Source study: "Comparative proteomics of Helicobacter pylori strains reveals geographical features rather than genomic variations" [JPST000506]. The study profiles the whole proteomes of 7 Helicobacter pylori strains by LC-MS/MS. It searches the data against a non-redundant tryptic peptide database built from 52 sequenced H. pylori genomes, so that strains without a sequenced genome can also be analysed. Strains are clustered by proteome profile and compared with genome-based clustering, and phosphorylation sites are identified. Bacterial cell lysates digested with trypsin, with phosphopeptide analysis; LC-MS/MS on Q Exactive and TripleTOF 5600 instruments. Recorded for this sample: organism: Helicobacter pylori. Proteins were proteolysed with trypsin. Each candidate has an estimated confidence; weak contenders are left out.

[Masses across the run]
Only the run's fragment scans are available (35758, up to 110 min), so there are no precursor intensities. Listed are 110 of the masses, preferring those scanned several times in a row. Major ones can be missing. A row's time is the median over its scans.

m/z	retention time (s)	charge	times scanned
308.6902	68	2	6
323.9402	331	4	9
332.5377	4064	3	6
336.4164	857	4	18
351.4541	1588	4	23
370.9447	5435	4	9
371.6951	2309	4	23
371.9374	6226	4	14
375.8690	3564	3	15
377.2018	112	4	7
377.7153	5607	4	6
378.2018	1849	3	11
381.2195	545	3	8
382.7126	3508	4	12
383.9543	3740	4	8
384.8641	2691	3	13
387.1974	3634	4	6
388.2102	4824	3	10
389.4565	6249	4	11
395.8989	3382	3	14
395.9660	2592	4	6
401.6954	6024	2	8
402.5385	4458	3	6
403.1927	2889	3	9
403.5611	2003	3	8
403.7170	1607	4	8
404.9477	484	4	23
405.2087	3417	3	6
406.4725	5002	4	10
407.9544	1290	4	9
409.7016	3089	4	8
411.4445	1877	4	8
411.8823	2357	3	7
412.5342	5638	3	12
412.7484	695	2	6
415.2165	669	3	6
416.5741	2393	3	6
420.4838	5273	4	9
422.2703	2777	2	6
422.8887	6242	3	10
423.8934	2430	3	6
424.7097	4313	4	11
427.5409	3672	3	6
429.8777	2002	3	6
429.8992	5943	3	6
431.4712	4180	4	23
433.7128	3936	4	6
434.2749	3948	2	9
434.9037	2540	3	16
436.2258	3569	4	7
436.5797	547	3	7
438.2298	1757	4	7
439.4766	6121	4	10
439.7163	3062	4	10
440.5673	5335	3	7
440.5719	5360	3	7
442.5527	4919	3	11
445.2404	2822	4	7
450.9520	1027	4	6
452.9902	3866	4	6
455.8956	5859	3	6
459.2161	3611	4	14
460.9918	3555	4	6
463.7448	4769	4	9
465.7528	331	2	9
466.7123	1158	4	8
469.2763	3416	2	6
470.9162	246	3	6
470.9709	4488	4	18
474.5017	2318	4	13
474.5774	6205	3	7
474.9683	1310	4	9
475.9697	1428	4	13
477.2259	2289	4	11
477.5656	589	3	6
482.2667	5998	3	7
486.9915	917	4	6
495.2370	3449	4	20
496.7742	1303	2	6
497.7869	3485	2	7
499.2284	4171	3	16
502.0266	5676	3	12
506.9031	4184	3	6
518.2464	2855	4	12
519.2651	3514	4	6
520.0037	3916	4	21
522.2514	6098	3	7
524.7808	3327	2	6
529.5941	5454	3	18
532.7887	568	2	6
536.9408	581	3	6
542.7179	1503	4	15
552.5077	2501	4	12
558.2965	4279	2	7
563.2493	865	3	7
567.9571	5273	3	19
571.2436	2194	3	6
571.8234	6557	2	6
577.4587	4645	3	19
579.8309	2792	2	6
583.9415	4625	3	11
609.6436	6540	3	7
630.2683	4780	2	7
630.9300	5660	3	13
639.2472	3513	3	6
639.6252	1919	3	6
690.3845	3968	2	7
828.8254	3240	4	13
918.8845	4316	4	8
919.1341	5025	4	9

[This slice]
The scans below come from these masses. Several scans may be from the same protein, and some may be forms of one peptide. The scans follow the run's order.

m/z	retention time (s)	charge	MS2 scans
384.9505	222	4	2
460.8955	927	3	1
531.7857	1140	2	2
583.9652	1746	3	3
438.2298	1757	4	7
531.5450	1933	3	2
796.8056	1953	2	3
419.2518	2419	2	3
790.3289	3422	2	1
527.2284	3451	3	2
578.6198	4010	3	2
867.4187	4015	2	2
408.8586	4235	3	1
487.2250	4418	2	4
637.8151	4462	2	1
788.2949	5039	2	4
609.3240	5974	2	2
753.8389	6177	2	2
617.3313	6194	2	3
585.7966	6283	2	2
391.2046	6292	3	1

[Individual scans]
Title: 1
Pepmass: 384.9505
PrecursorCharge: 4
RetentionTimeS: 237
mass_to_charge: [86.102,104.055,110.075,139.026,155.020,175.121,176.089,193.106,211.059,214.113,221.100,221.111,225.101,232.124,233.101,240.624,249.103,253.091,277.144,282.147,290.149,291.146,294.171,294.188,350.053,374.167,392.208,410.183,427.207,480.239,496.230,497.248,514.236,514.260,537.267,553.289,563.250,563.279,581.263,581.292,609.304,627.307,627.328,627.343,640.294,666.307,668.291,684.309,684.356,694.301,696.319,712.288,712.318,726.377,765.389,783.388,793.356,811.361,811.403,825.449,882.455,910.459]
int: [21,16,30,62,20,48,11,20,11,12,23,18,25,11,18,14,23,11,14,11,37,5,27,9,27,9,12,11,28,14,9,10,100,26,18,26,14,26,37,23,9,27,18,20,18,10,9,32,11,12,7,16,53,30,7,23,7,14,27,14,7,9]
Matched peaks: 175.121 y1+ +R, 290.149 y2+ +D, 427.207 y3+ +H, 514.236 y4+ +S, 627.328 y5+ +I, 726.377 y6+ +V, 825.449 y7+ +V, 294.171 b2+ +RH, 480.239 b4+ +EG, 240.624 b4++, 581.292 b5+ +T, 291.146 b5++, 712.318 b6+ +M, 811.403 b7+ +V, 910.459 b8+ +V, 410.183 y3-NH3+, 496.230 y4-H2O+, 609.304 y5-H2O+, 277.144 b2-NH3+, 563.279 b5-H2O+, 694.301 b6-H2O+, 553.289 a5+, 225.101 internal SH, 104.055 immonium M, 110.075 immonium H
Peptide: RHEGTMVVISHDR (prob. 0.99)

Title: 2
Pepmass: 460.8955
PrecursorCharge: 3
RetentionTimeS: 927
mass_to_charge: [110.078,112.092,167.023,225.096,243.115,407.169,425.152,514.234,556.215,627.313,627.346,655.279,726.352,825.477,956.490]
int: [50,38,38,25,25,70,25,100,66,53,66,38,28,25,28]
Compared with scan 1, this peptide measures about 156.11 Da lighter. The peaks in common include scan 1's y4+ and y5+. Moved by the same mass: that scan's b6+ to 556.215 (b5+ here), b7+ to 655.279 (b6+ here).
Matched peaks: 514.234 y4+, 627.313 y5+ +I, 956.490 y8+ +MVV, 556.215 b5+, 655.279 b6+ +V, 407.169 b4-H2O+, 225.096 internal SH
Peptide: HEGTMVVISHDR (prob. 0.90)

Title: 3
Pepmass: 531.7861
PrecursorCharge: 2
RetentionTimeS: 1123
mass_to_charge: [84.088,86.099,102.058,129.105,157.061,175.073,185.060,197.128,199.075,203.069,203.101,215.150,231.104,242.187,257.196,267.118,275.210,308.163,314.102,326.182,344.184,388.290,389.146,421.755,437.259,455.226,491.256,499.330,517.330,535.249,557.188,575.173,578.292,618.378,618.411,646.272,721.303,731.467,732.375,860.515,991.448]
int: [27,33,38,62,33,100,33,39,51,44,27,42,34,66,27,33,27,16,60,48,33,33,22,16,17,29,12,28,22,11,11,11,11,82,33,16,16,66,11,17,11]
Matched peaks: 275.210 y2+ +KK, 388.290 y3+ +L, 517.330 y4+ +E, 618.378 y5+ +T, 731.467 y6+ +I, 860.515 y7+ +E, 203.069 b2+ +DS, 257.196 y2-H2O+, 499.330 y4-H2O+, 421.755 y7-H2O++, 314.102 b3-H2O+, 175.073 a2+, 344.184 internal EIT, 86.099 immonium L/I
Peptide: DSEITELKK (prob. 0.99)

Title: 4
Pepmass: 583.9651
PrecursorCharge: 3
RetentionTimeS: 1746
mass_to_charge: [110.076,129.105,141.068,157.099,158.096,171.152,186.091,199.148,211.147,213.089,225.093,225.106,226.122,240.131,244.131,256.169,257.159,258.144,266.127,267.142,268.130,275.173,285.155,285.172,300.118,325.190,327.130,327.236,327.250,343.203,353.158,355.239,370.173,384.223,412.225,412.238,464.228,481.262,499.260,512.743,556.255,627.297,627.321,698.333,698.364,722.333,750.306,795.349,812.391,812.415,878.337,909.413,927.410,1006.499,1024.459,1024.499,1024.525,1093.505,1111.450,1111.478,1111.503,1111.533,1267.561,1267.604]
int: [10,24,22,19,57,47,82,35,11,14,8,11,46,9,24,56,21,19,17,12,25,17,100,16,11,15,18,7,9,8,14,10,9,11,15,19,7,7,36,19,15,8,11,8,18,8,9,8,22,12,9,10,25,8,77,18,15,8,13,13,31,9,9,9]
Matched peaks: 275.173 y2+ +QK, 412.225 y3+ +H, 499.260 y4+ +S, 627.321 y5+ +Q, 698.364 y6+ +A, 812.391 y7+ +N, 927.410 y8+ +D, 1024.499 y9+ +P, 512.743 y9++, 1111.503 y10+ +S, 556.255 y10++, 1267.604 y12+ +GV, 285.155 b3+ +NAV, 384.223 b4+ +V, 258.144 y2-NH3+, 909.413 y8-H2O+, 1093.505 y10-H2O+, 267.142 b3-H2O+, 268.130 b3-NH3+, 257.159 a3+, 300.118 internal SPD, 327.130 internal PDN, 353.158 internal QSH
Peptide: NAVVVGVSPDNAQSHQK (prob. 0.99)

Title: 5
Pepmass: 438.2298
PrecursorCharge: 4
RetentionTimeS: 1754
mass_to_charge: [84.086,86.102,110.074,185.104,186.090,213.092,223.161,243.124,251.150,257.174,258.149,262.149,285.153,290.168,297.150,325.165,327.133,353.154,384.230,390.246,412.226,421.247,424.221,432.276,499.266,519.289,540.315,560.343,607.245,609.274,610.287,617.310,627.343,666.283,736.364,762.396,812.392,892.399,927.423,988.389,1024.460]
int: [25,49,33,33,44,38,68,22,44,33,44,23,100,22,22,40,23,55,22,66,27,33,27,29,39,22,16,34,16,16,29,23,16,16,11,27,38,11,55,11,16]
The same neutral mass as scan 4, in a different charge state and at about the same time. Recurring here: that scan's b3+, b4+, y3+, y4+, y7+ and y8+.
Matched peaks: 412.226 y3+ +HQK, 499.266 y4+ +S, 812.392 y7+ +NAQ, 927.423 y8+ +D, 186.090 b2+ +NA, 285.153 b3+ +V, 384.230 b4+ +V, 540.315 b6+ +VG, 258.149 y2-NH3+, 610.287 y5-NH3+, 353.154 internal QSH, 110.074 immonium H
Peptide: NAVVVGVSPDNAQSHQK (prob. 0.99)

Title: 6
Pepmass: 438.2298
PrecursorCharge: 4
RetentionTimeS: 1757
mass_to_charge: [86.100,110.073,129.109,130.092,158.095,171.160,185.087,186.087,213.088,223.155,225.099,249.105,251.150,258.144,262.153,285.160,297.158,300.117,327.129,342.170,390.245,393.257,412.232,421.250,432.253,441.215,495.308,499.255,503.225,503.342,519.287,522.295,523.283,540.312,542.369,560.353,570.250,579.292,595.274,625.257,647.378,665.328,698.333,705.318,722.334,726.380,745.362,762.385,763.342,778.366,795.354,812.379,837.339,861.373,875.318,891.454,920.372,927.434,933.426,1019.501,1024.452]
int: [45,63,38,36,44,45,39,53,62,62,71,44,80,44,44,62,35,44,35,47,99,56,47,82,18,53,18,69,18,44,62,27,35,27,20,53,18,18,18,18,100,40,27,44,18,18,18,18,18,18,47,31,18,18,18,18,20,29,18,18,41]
The same precursor as scan 5 and at about the same time. The peaks in common include scan 5's b2+, b3+, b6+, y3+, y4+ and y8+.
Matched peaks: 412.232 y3+ +HQK, 499.255 y4+ +S, 927.434 y8+, 342.170 y9+++ +P, 186.087 b2+ +NA, 285.160 b3+ +V, 540.312 b6+ +VVG, 258.144 y2-NH3+, 522.295 b6-H2O+, 523.283 b6-NH3+, 158.095 a2+, 327.129 internal PDN, 110.073 immonium H
Peptide: NAVVVGVSPDNAQSHQK (prob. 0.90)

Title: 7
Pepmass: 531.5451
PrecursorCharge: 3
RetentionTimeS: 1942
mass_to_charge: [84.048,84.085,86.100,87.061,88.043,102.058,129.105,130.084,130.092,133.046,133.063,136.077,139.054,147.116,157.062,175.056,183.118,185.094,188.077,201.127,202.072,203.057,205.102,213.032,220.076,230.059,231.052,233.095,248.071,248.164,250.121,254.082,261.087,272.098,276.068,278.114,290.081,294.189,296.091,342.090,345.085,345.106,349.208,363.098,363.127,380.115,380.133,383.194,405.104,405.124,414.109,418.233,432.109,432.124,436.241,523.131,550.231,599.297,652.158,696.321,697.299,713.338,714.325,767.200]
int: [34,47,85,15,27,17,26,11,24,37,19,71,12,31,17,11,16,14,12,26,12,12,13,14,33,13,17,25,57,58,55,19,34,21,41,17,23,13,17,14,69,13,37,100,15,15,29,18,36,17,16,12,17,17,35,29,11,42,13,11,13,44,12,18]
Matched peaks: 248.164 y2+ +TK, 349.208 y3+ +T, 436.241 y4+ +S, 599.297 y5+ +Y, 713.338 y6+ +N, 248.071 b2+ +C(+57.02)S, 363.098 b3+ +D, 523.131 b4+ +C(+57.02), 652.158 b5+ +E, 767.200 b6+ +D, 130.084 y1-NH3+, 418.233 y4-H2O+, 696.321 y6-NH3+, 230.059 b2-H2O+, 345.085 b3-H2O+, 220.076 a2+, 136.077 immonium Y
Peptide: C(+57.02)SDC(+57.02)EDINYSTTK (prob. 0.99)

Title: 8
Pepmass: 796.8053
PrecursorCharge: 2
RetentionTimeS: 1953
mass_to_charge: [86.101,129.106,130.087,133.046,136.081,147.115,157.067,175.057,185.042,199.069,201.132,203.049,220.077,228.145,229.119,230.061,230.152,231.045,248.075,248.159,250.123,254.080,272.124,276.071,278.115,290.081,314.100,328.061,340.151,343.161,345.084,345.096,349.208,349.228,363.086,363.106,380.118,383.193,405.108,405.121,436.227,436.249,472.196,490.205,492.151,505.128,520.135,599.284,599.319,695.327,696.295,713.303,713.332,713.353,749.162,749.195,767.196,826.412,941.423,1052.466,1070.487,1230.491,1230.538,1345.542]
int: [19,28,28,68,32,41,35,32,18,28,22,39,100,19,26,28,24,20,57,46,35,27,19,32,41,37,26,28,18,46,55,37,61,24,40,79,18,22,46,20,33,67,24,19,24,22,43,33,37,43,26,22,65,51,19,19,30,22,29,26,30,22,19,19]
The same neutral mass as scan 7, in a different charge state and at about the same time. Recurring here: that scan's b2+, b6+, y2+, y3+, y4+ and y6+.
Matched peaks: 147.115 y1+ +K, 248.159 y2+ +T, 349.208 y3+ +T, 436.249 y4+ +S, 713.353 y6+ +NY, 1070.487 y9+ +EDI, 1230.538 y10+ +C(+57.02), 1345.542 y11+ +D, 248.075 b2+ +C(+57.02)S, 767.196 b6+, 130.087 y1-NH3+, 230.152 y2-H2O+, 695.327 y6-H2O+, 230.061 b2-H2O+, 345.084 b3-H2O+, 749.195 b6-H2O+, 220.077 a2+, 343.161 internal DIN, 405.108 internal DC(+57.02)E, 520.135 internal DC(+57.02)ED
Peptide: C(+57.02)SDC(+57.02)EDINYSTTK (prob. 0.99)

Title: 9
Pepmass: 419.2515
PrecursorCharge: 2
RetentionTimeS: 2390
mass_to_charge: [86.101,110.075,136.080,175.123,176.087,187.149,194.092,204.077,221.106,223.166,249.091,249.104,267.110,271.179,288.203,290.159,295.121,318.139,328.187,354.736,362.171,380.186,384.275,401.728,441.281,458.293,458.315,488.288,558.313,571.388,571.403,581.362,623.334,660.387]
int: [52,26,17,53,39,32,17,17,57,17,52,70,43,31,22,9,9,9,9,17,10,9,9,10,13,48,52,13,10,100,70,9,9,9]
Matched peaks: 288.203 y2+ +IR, 458.315 y4+ +GI, 571.388 y5+ +L, 354.736 y6++ +H, 267.110 b2+ +EH, 380.186 b3+ +L, 271.179 y2-NH3+, 441.281 y4-NH3+
Peptide: EHLGIIR (prob. 0.95)

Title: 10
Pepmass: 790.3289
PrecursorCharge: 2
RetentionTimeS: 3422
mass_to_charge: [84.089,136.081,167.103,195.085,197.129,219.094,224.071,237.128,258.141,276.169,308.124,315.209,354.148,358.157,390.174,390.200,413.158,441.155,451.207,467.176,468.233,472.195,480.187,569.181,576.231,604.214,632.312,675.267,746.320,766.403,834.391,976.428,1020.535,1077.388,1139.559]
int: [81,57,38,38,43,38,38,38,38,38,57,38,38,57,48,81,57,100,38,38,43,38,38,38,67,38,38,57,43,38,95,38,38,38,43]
Matched peaks: 390.200 y3+ +NEK, 632.312 y5+ +EI, 834.391 y7+ +SD, 441.155 b4+, 604.214 b5+ +Y, 675.267 b6+ +A, 1077.388 b10+, 258.141 y2-H2O+, 413.158 a4+
Peptide: DMGHYAASDEINEK (prob. 0.99)

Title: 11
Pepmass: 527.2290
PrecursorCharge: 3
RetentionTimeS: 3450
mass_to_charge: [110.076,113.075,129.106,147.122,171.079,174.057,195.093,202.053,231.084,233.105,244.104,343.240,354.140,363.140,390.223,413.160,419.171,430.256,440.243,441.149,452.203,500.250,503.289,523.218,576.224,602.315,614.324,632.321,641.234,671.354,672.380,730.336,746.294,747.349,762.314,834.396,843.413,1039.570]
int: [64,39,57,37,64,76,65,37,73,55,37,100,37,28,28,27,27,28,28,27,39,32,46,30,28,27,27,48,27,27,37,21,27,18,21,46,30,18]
The same neutral mass as scan 10, in a different charge state and at about the same time. Recurring here: scan 10's b4+, y5+ and y7+.
Matched peaks: 503.289 y4+, 632.321 y5+ +E, 747.349 y6+ +D, 834.396 y7+ +S, 441.149 b4+, 746.294 b7+ +YAA, 614.324 y5-H2O+, 730.336 y6-NH3+, 413.160 a4+
Peptide: DMGHYAASDEINEK (prob. 0.90)

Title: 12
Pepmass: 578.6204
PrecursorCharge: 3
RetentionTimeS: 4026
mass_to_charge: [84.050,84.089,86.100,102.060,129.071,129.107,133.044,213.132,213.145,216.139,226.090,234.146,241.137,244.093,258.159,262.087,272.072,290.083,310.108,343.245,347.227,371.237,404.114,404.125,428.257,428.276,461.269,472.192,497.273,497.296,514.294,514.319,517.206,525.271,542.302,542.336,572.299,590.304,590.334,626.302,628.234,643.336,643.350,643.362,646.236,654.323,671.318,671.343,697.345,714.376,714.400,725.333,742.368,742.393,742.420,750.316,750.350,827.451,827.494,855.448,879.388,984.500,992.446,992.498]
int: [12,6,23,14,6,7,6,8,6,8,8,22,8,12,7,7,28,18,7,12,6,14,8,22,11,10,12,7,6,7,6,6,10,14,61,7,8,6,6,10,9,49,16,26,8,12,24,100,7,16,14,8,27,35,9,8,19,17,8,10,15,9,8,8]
Matched peaks: 234.146 y2+ +SK, 347.227 y3+ +I, 461.269 y4+ +N, 590.304 y5+ +E, 750.350 y6+ +C(+57.02), 879.388 y7+ +E, 258.159 b2+ +RT, 371.237 b3+ +I, 428.257 b4+ +G, 542.302 b5+ +N, 671.343 b6+ +E, 742.393 b7+ +A, 855.448 b8+ +L, 984.500 b9+ +E, 572.299 y5-H2O+, 525.271 b5-NH3+, 654.323 b6-NH3+, 343.245 a3+, 643.350 a6+, 517.206 internal C(+57.02)ENI
Peptide: RTIGNEALEC(+57.02)ENISK (prob. 0.99)

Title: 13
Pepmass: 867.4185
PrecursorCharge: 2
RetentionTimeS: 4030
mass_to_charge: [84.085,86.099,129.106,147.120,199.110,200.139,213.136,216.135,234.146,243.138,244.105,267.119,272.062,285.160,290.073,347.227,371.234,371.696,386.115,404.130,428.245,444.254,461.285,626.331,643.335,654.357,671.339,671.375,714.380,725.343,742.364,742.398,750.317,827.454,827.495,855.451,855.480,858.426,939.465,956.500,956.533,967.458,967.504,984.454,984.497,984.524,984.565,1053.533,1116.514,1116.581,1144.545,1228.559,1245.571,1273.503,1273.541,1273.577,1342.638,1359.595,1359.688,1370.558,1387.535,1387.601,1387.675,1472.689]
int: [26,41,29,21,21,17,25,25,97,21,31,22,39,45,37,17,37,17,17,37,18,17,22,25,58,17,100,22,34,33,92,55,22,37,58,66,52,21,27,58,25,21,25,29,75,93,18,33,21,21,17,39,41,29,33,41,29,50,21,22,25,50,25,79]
The same neutral mass as scan 12, in a different charge state and at about the same time. Shared peaks include that scan's b3+, b6+, b7+, y2+ and y3+.
Matched peaks: 234.146 y2+ +SK, 347.227 y3+ +I, 371.234 b3+ +RTI, 671.339 b6+ +GNE, 742.398 b7+ +A, 371.696 b7++, 855.480 b8+ +L, 428.245 b8++, 984.524 b9+ +E, 1144.545 b10+ +C(+57.02), 1273.577 b11+ +E, 1387.601 b12+ +N, 216.135 y2-H2O+, 858.426 precursor-H2O++, 86.099 immonium L/I
Peptide: RTIGNEALEC(+57.02)ENISK (prob. 0.99)

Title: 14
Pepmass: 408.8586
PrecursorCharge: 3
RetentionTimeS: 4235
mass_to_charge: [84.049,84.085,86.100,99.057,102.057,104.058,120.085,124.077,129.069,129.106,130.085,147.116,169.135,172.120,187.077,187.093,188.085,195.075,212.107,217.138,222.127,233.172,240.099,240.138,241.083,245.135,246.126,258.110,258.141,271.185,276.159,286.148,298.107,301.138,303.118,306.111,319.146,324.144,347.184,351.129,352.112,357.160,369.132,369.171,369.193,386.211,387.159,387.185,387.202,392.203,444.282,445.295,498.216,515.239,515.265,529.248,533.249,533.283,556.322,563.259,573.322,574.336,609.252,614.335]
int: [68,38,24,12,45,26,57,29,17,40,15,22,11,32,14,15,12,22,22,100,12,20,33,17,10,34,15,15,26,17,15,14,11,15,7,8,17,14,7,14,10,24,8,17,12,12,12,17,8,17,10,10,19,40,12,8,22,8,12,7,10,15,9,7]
Matched peaks: 147.116 y1+ +K, 276.159 y2+ +E, 533.249 y4+ +EQ, 245.135 b2+ +ML, 392.203 b3+ +F, 563.259 b5+ +NG, 130.085 y1-NH3+, 258.141 y2-H2O+, 386.211 y3-H2O+, 387.185 y3-NH3+, 515.239 y4-H2O+, 217.138 a2+, 86.100 immonium L/I, 102.057 immonium E
Peptide: MLFNGEEQEK (prob. 0.98)

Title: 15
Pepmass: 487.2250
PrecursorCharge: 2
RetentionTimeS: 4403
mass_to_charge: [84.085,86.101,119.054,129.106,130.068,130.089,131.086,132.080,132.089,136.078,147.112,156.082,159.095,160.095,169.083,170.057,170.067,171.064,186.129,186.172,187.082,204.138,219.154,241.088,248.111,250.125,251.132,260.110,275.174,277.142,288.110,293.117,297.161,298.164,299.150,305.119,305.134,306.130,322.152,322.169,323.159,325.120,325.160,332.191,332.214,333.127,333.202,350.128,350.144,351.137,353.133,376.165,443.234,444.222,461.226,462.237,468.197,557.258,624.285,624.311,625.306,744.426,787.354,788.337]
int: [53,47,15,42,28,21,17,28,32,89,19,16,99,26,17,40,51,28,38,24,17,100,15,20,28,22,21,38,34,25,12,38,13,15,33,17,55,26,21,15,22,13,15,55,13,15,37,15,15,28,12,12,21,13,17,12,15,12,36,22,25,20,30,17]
Matched peaks: 147.112 y1+ +K, 204.138 y2+ +G, 275.174 y3+ +A, 332.191 y4+ +G, 461.226 y5+ +E, 624.311 y6+ +Y, 787.354 y7+ +Y, 350.144 b2+ +WY, 322.152 a2+, 136.078 immonium Y
Peptide: WYYEGAGK (prob. 0.99)

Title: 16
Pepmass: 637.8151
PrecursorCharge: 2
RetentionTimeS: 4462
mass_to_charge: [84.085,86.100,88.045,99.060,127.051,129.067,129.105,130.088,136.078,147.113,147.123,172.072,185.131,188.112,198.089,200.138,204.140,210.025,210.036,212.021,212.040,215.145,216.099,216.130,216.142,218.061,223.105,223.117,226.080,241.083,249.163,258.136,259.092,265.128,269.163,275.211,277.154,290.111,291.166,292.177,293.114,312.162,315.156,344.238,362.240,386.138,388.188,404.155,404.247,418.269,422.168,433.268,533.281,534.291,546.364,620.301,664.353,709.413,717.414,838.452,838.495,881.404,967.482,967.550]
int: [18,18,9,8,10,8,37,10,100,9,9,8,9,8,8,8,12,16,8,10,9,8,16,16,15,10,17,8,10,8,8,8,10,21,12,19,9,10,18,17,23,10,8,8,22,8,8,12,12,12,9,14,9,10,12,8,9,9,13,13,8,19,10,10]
Matched peaks: 147.113 y1+ +K, 275.211 y2+ +K, 362.240 y3+ +S, 546.364 y5+ +LA, 709.413 y6+ +Y, 838.452 y7+ +E, 130.088 y1-NH3+, 127.051 b2-H2O+, 290.111 b3-H2O+, 136.078 immonium Y
Peptide: GSYEEYLASKK (prob. 0.99)

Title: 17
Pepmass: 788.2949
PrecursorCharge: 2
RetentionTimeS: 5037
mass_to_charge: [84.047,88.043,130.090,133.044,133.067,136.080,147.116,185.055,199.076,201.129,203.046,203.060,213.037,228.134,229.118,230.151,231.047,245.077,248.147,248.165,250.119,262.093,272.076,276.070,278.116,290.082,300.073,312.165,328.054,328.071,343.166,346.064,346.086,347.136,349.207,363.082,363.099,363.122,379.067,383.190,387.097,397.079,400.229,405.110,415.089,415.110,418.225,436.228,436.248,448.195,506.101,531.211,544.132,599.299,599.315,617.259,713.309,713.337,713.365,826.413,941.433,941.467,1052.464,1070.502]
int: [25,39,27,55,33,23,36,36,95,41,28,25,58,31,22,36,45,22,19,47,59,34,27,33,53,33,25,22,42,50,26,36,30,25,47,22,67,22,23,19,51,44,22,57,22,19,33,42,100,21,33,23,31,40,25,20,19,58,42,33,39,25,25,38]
Relative to scan 8, this peptide measures about 17.02 Da lighter. Shared peaks include that scan's y2+, y3+, y4+, y6+ and y9+. Shifted by that mass: that scan's b2+ to 231.047.
Matched peaks: 248.165 y2+ +TK, 349.207 y3+ +T, 436.248 y4+ +S, 599.299 y5+ +Y, 713.337 y6+ +N, 941.467 y8+ +DI, 1070.502 y9+ +E, 231.047 b2+ +C(+39.99)S, 346.064 b3+ +D, 506.101 b4+ +C(+57.02), 230.151 y2-H2O+, 418.225 y4-H2O+, 213.037 b2-H2O+, 328.054 b3-H2O+, 203.046 a2+, 363.099 internal SDC(+57.02), 387.097 internal DC(+57.02)E-H2O, 405.110 internal DC(+57.02)E, 133.044 immonium C(cam)
Peptide: C(+39.99)SDC(+57.02)EDINYSTTK (prob. 0.75); another sequence or form (prob. 0.25)

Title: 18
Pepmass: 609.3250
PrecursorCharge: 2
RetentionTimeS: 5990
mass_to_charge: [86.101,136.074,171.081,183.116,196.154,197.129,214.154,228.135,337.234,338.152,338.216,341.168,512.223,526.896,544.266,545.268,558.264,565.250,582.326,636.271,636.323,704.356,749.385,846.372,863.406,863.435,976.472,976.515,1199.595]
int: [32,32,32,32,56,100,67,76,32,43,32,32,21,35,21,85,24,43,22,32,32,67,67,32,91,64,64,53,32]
Matched peaks: 565.250 y5+, 749.385 y7+ +IA, 863.435 y8+ +N, 976.515 y9+ +L, 214.154 a2+
Peptide: QLLNIASSSER (prob. 0.90)

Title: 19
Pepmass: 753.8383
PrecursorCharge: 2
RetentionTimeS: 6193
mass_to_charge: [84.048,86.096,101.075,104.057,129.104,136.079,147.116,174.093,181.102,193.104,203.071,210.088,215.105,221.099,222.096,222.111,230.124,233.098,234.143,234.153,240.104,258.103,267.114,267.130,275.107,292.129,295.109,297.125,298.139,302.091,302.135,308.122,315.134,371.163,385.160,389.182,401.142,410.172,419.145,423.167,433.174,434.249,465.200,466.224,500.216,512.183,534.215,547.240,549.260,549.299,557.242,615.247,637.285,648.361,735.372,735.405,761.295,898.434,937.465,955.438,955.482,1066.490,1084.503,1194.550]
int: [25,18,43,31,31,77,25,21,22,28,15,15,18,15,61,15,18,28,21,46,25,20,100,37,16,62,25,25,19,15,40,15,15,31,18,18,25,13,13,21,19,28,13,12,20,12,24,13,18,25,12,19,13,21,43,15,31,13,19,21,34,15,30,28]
Matched peaks: 234.143 y2+ +SK, 434.249 y4+ +SI, 648.361 y6+ +VD, 735.372 y7+ +S, 898.434 y8+ +Y, 955.482 y9+ +G, 1084.503 y10+ +E, 295.109 b2+ +MY, 423.167 b3+ +Q, 937.465 y9-H2O+, 1066.490 y10-H2O+, 1194.550 y11-H2O+, 267.114 a2+, 308.122 internal GYS, 86.096 immonium L/I
Peptide: MYQEGYSVDSISK (prob. 0.99)

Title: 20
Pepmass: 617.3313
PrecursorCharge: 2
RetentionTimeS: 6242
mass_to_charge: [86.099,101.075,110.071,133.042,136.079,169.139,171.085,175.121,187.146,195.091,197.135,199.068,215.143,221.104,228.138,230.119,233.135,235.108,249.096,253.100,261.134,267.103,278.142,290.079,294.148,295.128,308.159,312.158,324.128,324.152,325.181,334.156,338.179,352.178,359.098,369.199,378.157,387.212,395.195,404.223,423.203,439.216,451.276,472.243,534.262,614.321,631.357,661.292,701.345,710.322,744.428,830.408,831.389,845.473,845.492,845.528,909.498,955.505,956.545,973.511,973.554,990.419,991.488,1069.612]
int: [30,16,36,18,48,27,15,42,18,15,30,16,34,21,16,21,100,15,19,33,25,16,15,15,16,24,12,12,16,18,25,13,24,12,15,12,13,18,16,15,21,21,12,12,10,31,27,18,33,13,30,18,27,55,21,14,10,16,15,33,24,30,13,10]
Matched peaks: 175.121 y1+ +R, 404.223 y3+ +TQ, 631.357 y5+ +NL, 744.428 y6+ +I, 845.492 y7+ +T, 973.554 y8+ +Q, 614.321 y5-NH3+, 1069.612 y9-NH3+, 233.135 a2+, 86.099 immonium L/I
Peptide: M(+15.99)LQTINLTQR (prob. 0.99)

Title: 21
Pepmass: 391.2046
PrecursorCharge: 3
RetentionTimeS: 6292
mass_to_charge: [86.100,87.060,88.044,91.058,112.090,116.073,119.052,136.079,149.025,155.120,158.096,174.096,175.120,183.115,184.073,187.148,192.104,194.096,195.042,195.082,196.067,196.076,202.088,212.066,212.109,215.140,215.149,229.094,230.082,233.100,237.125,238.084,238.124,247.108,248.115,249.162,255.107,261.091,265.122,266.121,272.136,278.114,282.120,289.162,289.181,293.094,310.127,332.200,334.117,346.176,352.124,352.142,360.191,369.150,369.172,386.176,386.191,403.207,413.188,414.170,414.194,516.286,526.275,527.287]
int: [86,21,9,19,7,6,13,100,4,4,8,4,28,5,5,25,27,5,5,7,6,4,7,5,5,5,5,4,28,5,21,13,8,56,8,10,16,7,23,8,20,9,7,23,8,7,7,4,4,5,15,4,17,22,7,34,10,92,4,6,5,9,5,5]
Matched peaks: 175.120 y1+ +R, 289.162 y2+ +N, 403.207 y3+ +N, 516.286 y4+ +I, 265.122 b2+ +YT, 272.136 y2-NH3+, 386.176 y3-NH3+, 247.108 b2-H2O+, 360.191 b3-H2O+, 237.125 a2+
Peptide: YTIYNINNR picked at isotope +1 (prob. 0.98)

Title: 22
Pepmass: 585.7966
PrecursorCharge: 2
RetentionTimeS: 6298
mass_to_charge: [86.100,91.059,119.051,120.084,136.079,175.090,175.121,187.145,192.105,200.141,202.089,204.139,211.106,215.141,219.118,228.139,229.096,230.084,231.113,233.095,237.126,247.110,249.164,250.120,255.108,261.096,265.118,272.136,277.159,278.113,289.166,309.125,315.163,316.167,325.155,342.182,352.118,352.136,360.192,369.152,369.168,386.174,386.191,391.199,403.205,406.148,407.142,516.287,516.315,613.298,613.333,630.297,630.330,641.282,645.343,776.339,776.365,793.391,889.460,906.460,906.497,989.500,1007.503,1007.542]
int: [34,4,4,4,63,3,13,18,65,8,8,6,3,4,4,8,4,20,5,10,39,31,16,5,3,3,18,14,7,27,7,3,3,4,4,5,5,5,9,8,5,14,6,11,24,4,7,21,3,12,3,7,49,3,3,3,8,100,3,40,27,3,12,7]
Matched peaks: 175.121 y1+ +R, 289.166 y2+ +N, 403.205 y3+ +N, 516.287 y4+ +I, 630.330 y5+ +N, 793.391 y6+ +Y, 906.497 y7+ +I, 1007.542 y8+ +T, 265.118 b2+ +YT, 272.136 y2-NH3+, 386.174 y3-NH3+, 613.298 y5-NH3+, 776.365 y6-NH3+, 889.460 y7-NH3+, 989.500 y8-H2O+, 247.110 b2-H2O+, 360.192 b3-H2O+, 237.126 a2+, 187.145 internal TI-CO, 215.141 internal TI, 250.120 internal YN-CO, 278.113 internal YN, 391.199 internal IYN
Peptide: YTIYNINNR (prob. 0.99)

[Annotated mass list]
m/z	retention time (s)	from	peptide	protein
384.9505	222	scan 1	RHEGTMVVISHDR	Probable ATP-binding protein YbiT (A0AB36KGP9)
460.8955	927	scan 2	HEGTMVVISHDR	Probable ATP-binding protein YbiT (A0AB36KGP9)
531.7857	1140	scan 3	DSEITELKK	Hemolysin (A0A1Q2RUL0)
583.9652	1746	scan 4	NAVVVGVSPDNAQSHQK	bcp
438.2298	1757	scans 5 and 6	NAVVVGVSPDNAQSHQK	bcp
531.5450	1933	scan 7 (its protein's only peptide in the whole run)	C(+57.02)SDC(+57.02)EDINYSTTK	rpmG (rests on one peptide)
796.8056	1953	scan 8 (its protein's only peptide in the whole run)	C(+57.02)SDC(+57.02)EDINYSTTK	rpmG (rests on one peptide)
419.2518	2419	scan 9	EHLGIIR	bcp
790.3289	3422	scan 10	DMGHYAASDEINEK	Membrane protein (A0A1A9HGJ1)
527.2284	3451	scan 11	DMGHYAASDEINEK	Membrane protein (A0A1A9HGJ1)
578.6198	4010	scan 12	RTIGNEALEC(+57.02)ENISK	Probable ATP-binding protein YbiT (A0AB36KGP9)
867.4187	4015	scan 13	RTIGNEALEC(+57.02)ENISK	Probable ATP-binding protein YbiT (A0AB36KGP9)
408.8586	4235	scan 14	MLFNGEEQEK	Probable ATP-binding protein YbiT (A0AB36KGP9)
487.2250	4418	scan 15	WYYEGAGK	Hemolysin (A0A1Q2RUL0)
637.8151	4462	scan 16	GSYEEYLASKK	Probable ATP-binding protein YbiT (A0AB36KGP9)
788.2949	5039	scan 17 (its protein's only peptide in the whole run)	C(+39.99)SDC(+57.02)EDINYSTTK (uncertain)	rpmG, if the peptide is right (rests on one peptide)
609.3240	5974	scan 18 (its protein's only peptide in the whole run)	QLLNIASSSER	rpoN (rests on one peptide)
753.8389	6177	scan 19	MYQEGYSVDSISK	Membrane protein (A0A1A9HGJ1)
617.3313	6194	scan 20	M(+15.99)LQTINLTQR	Probable ATP-binding protein YbiT (A0AB36KGP9)
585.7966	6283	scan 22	YTIYNINNR	Hemolysin (A0A1Q2RUL0)
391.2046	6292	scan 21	YTIYNINNR picked at isotope +1	Hemolysin (A0A1Q2RUL0)

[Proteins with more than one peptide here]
- Scans 1, 2, 12, 13, 14, 16 and 20: 6 peptides of Probable ATP-binding protein YbiT (B0X41_02660, A0AB36KGP9). These scans cover residues 1-10, 202-214, 315-329, 426-435 and 523-533 of its 533 residues.
- Scans 3, 15, 21 and 22: 3 peptides of Hemolysin (F7218_05725, A0A1Q2RUL0). These scans cover residues 15-23, 297-305 and 345-352 of its 433 residues.
- Scans 4, 5, 6 and 9: 2 peptides of Putative peroxiredoxin bcp (bcp, A0ABD7CAH1). These scans cover residues 64-80 and 115-121 of its 152 residues.
- Scans 10, 11 and 19: 2 peptides of Membrane protein (AA977_07095, A0A1A9HGJ1). These scans cover residues 118-131 and 136-148 of its 168 residues.